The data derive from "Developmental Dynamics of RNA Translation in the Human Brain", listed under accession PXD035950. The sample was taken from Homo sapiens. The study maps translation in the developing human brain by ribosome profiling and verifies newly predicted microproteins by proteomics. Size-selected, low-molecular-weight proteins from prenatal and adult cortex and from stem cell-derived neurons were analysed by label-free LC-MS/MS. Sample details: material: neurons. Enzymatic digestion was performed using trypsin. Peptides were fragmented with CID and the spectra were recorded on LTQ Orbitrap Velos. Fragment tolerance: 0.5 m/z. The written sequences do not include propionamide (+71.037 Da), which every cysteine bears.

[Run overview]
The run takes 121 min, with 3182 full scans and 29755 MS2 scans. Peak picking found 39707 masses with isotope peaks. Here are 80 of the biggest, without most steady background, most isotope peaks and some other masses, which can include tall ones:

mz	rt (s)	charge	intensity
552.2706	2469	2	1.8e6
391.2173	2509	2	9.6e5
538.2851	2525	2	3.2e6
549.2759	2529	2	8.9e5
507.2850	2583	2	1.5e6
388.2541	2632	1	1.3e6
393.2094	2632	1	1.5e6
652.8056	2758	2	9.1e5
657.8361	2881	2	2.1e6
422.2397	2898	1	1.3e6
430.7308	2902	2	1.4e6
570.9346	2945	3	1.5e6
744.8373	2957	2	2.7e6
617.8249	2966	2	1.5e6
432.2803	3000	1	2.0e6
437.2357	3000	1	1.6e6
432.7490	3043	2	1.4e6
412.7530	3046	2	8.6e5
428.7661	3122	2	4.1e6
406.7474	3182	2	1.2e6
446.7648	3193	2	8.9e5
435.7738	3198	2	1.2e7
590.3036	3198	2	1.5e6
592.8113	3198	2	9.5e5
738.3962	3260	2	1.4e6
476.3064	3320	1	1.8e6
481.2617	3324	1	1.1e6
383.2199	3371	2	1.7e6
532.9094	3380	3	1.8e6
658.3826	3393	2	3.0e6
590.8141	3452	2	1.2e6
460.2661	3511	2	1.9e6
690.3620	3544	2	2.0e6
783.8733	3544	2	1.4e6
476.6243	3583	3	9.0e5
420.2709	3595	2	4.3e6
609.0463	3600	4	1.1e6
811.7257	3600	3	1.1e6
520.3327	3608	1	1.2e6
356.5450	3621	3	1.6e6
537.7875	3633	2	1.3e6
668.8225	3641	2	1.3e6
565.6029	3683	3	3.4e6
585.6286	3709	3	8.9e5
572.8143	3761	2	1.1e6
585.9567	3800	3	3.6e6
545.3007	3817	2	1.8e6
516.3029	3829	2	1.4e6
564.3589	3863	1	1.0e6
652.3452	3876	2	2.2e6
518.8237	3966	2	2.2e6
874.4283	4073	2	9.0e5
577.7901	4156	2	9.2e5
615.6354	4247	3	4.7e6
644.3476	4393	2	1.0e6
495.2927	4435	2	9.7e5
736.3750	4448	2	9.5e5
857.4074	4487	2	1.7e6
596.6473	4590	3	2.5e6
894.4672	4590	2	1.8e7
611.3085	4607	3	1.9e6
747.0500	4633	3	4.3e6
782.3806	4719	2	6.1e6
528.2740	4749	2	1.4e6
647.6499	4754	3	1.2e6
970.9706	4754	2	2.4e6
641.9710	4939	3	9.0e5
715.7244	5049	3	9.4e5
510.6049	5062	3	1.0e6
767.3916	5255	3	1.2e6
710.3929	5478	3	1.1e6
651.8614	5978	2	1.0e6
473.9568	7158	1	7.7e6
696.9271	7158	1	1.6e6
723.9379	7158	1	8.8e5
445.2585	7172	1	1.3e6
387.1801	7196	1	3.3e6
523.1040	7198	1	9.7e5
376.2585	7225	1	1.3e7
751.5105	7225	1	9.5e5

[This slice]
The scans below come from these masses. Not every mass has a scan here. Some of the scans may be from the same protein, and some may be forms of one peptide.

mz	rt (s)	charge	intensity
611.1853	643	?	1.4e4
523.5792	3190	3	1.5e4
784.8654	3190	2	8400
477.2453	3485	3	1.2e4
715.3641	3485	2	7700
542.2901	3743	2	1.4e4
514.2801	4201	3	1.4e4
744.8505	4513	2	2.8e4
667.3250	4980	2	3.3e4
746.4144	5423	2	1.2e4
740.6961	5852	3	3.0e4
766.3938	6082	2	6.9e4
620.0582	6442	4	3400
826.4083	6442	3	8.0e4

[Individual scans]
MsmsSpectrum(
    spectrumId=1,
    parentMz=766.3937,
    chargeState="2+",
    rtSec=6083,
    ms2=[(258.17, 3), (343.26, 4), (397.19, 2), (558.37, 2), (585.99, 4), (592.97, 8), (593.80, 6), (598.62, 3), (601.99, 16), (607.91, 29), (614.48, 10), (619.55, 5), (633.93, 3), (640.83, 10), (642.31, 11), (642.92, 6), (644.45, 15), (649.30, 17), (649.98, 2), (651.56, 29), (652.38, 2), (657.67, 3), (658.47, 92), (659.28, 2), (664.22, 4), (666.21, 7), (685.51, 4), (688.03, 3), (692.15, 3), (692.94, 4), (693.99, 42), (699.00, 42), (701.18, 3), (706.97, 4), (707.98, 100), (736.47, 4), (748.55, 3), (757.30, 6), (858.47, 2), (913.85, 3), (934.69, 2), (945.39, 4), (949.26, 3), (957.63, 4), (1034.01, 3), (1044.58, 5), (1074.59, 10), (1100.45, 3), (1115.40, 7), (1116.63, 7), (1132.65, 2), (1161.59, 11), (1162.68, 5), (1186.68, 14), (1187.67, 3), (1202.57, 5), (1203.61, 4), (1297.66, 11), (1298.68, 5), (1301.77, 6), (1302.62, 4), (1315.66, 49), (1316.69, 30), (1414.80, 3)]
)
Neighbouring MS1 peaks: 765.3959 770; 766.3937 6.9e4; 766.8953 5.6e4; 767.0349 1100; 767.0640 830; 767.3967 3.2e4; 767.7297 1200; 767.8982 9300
Peptide candidates:
1. SLGISPFHEFAEVV	firm
From: Transthyretin (TTR, O46375, Bos taurus), a common contaminant
Assigned peaks: 1074.59: y9 | 1161.59: y10 +S | 258.17: b3 +SLG | 1186.68: b11 | 1315.66: b12 +E | 658.47: b12^2+ | 1414.80: b13 +V | 707.98: b13^2+ | 1297.66: b12-18 | 649.30: b12-18^2+ | 699.00: b13-18^2+ | 343.26: a4 | 1162.68: y10 iso1 | 1187.67: b11 iso1 | 1298.68: b12-18 iso1 | 1316.69: b12 iso1

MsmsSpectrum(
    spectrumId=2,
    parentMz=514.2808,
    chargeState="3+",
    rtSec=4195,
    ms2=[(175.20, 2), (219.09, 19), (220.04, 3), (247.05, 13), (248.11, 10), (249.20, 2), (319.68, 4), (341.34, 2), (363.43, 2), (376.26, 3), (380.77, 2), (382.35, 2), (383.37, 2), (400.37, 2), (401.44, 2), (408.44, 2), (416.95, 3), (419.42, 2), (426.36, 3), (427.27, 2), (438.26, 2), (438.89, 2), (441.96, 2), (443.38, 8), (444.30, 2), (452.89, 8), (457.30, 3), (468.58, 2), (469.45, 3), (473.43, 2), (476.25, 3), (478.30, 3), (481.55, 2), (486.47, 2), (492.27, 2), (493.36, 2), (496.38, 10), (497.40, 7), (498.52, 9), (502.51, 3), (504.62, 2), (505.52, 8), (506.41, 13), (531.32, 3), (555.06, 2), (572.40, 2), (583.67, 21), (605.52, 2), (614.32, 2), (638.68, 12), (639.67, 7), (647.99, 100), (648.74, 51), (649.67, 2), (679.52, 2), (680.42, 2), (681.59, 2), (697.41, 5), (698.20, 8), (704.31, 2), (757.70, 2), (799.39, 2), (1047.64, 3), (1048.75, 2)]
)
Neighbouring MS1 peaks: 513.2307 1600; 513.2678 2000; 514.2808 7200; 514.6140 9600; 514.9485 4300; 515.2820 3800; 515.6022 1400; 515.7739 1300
Peptide candidates:
1. FVEGLYKVELDTK	good
2. FVEGIYKVEIDTK	speculative
Leucine and isoleucine cannot be told apart here.
From: Transthyretin (TTR, O46375, Bos taurus), a common contaminant
Assigned peaks, assuming the first: 476.25: y4 | 704.31: y6 +VE | 416.95: y7^2+ +K | 498.52: y8^2+ +Y | 583.67: y10^2+ +GL | 647.99: y11^2+ +E | 697.41: y12^2+ +V | 247.05: b2 +FV | 376.26: b3 +E | 419.42: b7^2+ | 698.20: b12^2+ | 219.09: a2

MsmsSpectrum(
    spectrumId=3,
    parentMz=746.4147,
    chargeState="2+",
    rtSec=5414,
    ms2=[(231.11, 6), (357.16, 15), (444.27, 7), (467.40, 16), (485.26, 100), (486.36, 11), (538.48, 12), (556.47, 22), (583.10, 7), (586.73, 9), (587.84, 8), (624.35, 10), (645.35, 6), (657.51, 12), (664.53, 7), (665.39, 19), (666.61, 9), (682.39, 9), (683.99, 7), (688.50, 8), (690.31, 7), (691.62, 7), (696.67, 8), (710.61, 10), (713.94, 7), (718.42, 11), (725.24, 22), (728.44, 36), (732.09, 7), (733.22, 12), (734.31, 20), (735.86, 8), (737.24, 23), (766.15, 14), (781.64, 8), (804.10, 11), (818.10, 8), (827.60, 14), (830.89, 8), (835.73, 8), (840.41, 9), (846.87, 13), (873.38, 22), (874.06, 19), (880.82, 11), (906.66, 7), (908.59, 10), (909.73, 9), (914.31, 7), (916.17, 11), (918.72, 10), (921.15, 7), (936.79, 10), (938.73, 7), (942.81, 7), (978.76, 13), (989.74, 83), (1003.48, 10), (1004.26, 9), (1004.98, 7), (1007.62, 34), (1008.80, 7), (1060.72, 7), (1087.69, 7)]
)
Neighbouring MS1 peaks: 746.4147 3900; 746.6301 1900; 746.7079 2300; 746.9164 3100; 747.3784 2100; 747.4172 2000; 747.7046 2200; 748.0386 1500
Peptide candidates:
1. AVYAFLGLTAPPGSK	fair
From: Adapter SH3BGRL (SH3BGRL, O75368), if the peptide is right
Assigned peaks: 485.26: y5 | 556.47: y6 +A | 657.51: y7 +T | 827.60: y9 +GL | 1087.69: y11 +FL | 665.39: b6 | 835.73: b8 +GL | 936.79: b9 +T | 1007.62: b10 +A | 467.40: y5-18 | 538.48: y6-18 | 918.72: b9-18 | 989.74: b10-18 | 486.36: y5 iso1 | 1008.80: b10 iso1

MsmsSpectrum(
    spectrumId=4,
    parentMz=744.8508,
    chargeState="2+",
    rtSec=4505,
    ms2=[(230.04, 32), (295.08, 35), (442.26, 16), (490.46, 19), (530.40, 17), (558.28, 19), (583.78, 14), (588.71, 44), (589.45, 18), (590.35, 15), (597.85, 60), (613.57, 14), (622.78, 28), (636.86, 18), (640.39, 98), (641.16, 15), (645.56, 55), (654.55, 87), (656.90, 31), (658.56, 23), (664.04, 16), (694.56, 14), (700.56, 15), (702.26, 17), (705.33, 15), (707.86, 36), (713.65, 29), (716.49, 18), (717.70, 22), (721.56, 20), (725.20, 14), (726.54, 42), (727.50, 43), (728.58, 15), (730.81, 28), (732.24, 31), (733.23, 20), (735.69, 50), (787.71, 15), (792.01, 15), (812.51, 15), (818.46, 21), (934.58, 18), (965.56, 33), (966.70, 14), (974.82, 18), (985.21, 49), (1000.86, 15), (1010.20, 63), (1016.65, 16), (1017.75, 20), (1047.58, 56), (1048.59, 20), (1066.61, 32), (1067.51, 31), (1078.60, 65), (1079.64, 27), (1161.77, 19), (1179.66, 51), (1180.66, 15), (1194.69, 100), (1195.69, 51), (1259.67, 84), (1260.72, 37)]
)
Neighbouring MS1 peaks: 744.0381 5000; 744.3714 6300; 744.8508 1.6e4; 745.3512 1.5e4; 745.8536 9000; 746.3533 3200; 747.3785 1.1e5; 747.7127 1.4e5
Peptide candidates:
1. TKPSDEEM(ox)LFIY	firm
From: Acyl-CoA-binding protein (DBI, P07108)
Assigned peaks: 295.08: y2 +IY | 442.26: y3 +F | 702.26: y5 +M(ox)L | 1259.67: y10 | 694.56: y11^2+ +K | 230.04: b2 +TK | 658.56: b6 | 934.58: b8 +EM(ox) | 1047.58: b9 +L | 1194.69: b10 +F | 597.85: b10^2+ | 654.55: b11^2+ +I | 640.39: b6-18 | 735.69: parent-18^2+ | 1048.59: b9 iso1 | 1195.69: b10 iso1 | 1260.72: y10 iso1

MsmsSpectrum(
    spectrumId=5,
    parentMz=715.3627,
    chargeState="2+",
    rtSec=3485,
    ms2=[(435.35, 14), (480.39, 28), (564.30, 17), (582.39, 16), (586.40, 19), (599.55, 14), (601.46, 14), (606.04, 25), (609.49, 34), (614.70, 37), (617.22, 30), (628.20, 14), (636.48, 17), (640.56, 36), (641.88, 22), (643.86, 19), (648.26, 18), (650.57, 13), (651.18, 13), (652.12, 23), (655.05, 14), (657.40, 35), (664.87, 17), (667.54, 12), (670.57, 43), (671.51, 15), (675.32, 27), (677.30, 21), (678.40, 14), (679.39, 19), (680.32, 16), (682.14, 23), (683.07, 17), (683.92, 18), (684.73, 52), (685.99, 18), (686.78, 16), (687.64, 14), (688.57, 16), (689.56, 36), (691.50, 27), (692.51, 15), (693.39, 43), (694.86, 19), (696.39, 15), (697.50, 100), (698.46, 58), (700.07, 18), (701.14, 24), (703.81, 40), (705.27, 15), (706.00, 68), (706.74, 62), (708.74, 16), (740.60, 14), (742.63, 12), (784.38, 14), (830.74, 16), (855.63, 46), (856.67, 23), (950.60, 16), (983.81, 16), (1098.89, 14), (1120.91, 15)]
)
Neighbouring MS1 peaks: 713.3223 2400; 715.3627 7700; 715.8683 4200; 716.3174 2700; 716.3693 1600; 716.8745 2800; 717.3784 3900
Peptide candidates:
1. TTEDKFVEGLYK	firm
From: Transthyretin (TTR, O46375, Bos taurus), a common contaminant
Assigned peaks: 480.39: y4 | 609.49: y5 +E | 855.63: y7 +FV | 983.81: y8 +K | 1098.89: y9 +D | 614.70: y10^2+ +E | 950.60: b8 | 706.74: parent-18^2+ | 856.67: y7 iso1

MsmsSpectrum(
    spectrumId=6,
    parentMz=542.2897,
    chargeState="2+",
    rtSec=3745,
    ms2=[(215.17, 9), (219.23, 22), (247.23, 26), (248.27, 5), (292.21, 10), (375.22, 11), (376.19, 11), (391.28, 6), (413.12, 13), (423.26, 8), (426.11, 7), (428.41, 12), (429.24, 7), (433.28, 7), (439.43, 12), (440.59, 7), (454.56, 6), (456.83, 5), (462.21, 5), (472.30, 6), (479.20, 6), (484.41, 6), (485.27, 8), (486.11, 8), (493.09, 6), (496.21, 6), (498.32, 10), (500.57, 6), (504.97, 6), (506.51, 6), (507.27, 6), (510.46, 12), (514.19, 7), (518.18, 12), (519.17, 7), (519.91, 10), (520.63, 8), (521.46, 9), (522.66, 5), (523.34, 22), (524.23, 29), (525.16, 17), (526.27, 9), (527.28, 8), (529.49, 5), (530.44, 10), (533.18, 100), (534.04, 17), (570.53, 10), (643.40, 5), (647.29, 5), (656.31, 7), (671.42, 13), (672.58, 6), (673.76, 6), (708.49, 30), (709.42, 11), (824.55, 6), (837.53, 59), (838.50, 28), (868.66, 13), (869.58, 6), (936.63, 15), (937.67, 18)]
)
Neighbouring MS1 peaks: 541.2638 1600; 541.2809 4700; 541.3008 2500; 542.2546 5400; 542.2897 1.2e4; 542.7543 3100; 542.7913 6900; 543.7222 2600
Peptide candidates:
1. FVEGLYKVE	firm
From: Transthyretin (TTR, O46375, Bos taurus), a common contaminant
Assigned peaks: 375.22: y3 +KVE | 708.49: y6 +GLY | 837.53: y7 +E | 376.19: b3 +FVE | 433.28: b4 +G | 219.23: a2 | 247.23: y2 or b2 | 936.63: y8 or b8 | 533.18: parent-18^2+ | 838.50: y7 iso1

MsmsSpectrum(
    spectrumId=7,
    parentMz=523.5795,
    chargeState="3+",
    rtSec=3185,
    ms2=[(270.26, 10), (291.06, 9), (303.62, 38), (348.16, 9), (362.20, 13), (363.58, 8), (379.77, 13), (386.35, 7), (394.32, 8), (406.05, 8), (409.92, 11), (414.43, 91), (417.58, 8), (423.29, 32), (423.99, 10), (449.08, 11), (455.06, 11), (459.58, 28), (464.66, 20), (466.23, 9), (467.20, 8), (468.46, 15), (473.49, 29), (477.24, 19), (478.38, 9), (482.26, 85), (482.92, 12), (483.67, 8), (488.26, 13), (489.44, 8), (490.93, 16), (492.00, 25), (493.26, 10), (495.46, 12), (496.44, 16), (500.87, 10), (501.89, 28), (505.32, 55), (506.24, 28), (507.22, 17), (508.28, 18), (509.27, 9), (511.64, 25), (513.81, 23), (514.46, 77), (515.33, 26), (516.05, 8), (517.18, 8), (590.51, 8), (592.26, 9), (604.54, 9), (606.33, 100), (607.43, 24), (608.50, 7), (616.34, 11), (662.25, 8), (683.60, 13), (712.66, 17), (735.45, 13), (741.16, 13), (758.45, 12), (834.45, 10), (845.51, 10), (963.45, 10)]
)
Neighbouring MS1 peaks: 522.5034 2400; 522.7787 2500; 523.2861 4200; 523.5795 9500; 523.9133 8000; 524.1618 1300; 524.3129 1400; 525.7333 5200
Peptide candidates:
1. KAADETW(diox)EPFASGK	good
From: Transthyretin (TTR, O46375, Bos taurus), a common contaminant
Assigned peaks: 291.06: y3 +SGK | 362.20: y4 +A | 606.33: y6 +PF | 303.62: y6^2+ | 735.45: y7 +E | 477.24: y8^2+ +W(diox) | 592.26: y10^2+ +ET | 386.35: b4 | 616.34: b6 +ET | 834.45: b7 +W(diox) | 963.45: b8 +E | 482.26: b8^2+ | 604.54: b10^2+ +PF | 683.60: b12^2+ +AS | 607.43: y6 iso1

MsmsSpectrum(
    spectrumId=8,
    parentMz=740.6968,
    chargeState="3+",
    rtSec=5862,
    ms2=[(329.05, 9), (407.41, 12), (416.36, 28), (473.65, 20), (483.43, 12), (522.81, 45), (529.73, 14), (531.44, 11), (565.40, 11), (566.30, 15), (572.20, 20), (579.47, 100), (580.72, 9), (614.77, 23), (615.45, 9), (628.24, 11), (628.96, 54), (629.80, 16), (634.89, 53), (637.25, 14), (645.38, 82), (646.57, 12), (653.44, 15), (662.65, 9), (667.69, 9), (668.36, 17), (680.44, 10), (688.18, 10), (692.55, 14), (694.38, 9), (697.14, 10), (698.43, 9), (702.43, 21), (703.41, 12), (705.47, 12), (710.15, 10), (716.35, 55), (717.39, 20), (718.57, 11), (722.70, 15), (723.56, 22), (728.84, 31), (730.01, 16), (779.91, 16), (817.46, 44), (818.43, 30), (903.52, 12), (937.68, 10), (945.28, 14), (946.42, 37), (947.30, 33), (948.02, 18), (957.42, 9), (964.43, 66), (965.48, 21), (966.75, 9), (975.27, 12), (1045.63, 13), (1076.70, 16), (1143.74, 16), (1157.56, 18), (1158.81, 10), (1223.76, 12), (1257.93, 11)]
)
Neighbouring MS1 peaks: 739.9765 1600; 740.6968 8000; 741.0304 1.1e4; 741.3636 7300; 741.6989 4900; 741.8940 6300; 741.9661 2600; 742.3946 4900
Peptide candidates:
1. ISPFHEFAEVVFTANDSGPR	firm
From: Transthyretin (TTR, O46375, Bos taurus), a common contaminant
Assigned peaks: 416.36: y4 | 531.44: y5 +D | 645.38: y6 +N | 716.35: y7 +A | 817.46: y8 +T | 964.43: y9 +F | 1157.56: b10 | 579.47: b10^2+ | 628.96: b11^2+ +V | 702.43: b12^2+ +F | 946.42: b17^2+ | 975.27: b18^2+ +G | 937.68: b17-18^2+ | 717.39: y7 iso1 | 965.48: y9 iso1

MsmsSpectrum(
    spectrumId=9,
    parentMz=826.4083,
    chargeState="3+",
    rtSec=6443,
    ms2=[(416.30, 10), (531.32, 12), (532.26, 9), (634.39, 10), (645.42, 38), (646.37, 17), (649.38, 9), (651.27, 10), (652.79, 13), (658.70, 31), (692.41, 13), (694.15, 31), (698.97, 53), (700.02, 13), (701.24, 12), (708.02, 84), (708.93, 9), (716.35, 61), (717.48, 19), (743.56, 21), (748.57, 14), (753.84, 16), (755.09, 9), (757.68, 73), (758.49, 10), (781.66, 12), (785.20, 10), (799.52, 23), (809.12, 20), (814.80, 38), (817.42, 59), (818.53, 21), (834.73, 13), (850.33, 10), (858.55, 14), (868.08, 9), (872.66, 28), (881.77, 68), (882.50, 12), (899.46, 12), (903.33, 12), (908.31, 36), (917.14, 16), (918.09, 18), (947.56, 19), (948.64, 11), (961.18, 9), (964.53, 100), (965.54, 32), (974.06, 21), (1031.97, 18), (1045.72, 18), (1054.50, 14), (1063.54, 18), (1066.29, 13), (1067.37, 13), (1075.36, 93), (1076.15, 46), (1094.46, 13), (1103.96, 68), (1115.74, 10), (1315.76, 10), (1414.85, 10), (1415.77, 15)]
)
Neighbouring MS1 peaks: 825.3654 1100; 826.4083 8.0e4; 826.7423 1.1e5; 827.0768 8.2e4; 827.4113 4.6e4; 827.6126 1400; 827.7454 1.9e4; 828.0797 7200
Against scan 8, this peptide measures about 257.13 Da heavier. Shared peaks include scan 8's y4, y5, y6, y7, y8 and y9. Shifted by that mass, divided by the ion's charge: that scan's b10 to 1414.85 (b13 here), b10^2+ to 708.02 (b13^2+ here), b11^2+ to 757.68 (b14^2+ here), b17^2+ to 1075.36 (b20^2+ here), b18^2+ to 1103.96 (b21^2+ here).
Peptide candidates:
1. SLGISPFHEFAEVVFTANDSGPR	firm
From: Transthyretin (TTR, O46375, Bos taurus), a common contaminant
Assigned peaks: 416.30: y4 | 531.32: y5 +D | 645.42: y6 +N | 716.35: y7 +A | 817.42: y8 +T | 964.53: y9 +F | 1063.54: y10 +V | 1054.50: y19^2+ | 1315.76: b12 | 658.70: b12^2+ | 1414.85: b13 +V | 708.02: b13^2+ | 757.68: b14^2+ +V | 881.77: b16^2+ +FT | 917.14: b17^2+ +A | 974.06: b18^2+ +N | 1075.36: b20^2+ +DS | 1103.96: b21^2+ +G | 649.38: b12-18^2+ | 698.97: b13-18^2+ | 748.57: b14-18^2+ | 872.66: b16-18^2+ | 1066.29: b20-18^2+ | 717.48: y7 iso1 | 818.53: y8 iso1 | 965.54: y9 iso1

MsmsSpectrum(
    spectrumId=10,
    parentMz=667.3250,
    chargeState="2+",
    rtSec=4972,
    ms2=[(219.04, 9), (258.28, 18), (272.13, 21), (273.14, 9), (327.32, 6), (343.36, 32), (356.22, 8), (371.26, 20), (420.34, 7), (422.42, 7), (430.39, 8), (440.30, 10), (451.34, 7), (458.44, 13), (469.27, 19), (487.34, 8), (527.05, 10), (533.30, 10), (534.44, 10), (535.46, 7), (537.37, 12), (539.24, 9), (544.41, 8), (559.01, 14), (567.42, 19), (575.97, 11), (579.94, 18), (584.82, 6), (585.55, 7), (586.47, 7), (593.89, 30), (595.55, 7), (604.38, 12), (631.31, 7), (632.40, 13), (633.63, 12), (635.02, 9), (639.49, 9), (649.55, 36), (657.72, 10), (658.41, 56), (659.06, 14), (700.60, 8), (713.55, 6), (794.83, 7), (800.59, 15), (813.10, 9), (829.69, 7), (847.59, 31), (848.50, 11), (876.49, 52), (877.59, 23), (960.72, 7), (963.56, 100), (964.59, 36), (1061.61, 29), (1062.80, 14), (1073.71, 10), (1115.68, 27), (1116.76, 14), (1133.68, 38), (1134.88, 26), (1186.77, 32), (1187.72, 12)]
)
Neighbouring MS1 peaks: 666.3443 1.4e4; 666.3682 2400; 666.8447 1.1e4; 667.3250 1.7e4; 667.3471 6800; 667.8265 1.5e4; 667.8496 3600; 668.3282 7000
Relative to scan 1, this peptide measures about 198.14 Da lighter. Shared peaks include that scan's b3 and b11. Shifted by that mass: scan 1's y9 to 876.49 (y7 here), y10 to 963.56 (y8 here).
Peptide candidates:
1. SLGISPFHEFAE	firm
From: Transthyretin (TTR, O46375, Bos taurus), a common contaminant
Assigned peaks: 632.40: y5 | 876.49: y7 +PF | 963.56: y8 +S | 1133.68: y10 +GI | 567.42: y10^2+ | 258.28: b3 +SLG | 371.26: b4 +I | 458.44: b5 +S | 420.34: b8^2+ +PFH | 1115.68: b10 +EF | 1186.77: b11 +A | 593.89: b11^2+ | 440.30: b5-18 | 537.37: b6-18 | 343.36: a4 | 430.39: a5 | 658.41: parent-18^2+ | 877.59: y7 iso1 | 964.59: y8 iso1 | 1116.76: b10 iso1 | 1134.88: y10 iso1 | 1187.72: b11 iso1

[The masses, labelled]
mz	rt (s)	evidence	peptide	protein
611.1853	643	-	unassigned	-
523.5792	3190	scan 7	KAADETW(diox)EPFASGK	TTR of Bos taurus, a contaminant
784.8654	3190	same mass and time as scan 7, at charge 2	KAADETW(diox)EPFASGK	TTR of Bos taurus, a contaminant
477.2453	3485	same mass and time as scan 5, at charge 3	TTEDKFVEGLYK	TTR of Bos taurus, a contaminant
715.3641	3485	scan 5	TTEDKFVEGLYK	TTR of Bos taurus, a contaminant
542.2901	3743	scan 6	FVEGLYKVE	TTR of Bos taurus, a contaminant
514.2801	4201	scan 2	FVEGLYKVELDTK	TTR of Bos taurus, a contaminant
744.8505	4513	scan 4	TKPSDEEM(ox)LFIY	DBI
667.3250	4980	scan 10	SLGISPFHEFAE	TTR of Bos taurus, a contaminant
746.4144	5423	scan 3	AVYAFLGLTAPPGSK (uncertain)	SH3BGRL, if the peptide is right
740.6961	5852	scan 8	ISPFHEFAEVVFTANDSGPR	TTR of Bos taurus, a contaminant
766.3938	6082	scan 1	SLGISPFHEFAEVV	TTR of Bos taurus, a contaminant
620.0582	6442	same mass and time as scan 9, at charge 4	SLGISPFHEFAEVVFTANDSGPR	TTR of Bos taurus, a contaminant
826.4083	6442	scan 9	SLGISPFHEFAEVVFTANDSGPR	TTR of Bos taurus, a contaminant

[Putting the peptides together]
- Scans 1, 2, 5, 6, 7, 8, 9 and 10: 8 peptides of Transthyretin (TTR, O46375, Bos taurus), a common contaminant. These scans cover residues 55-68, 79-96 and 101-123 of its 147 residues.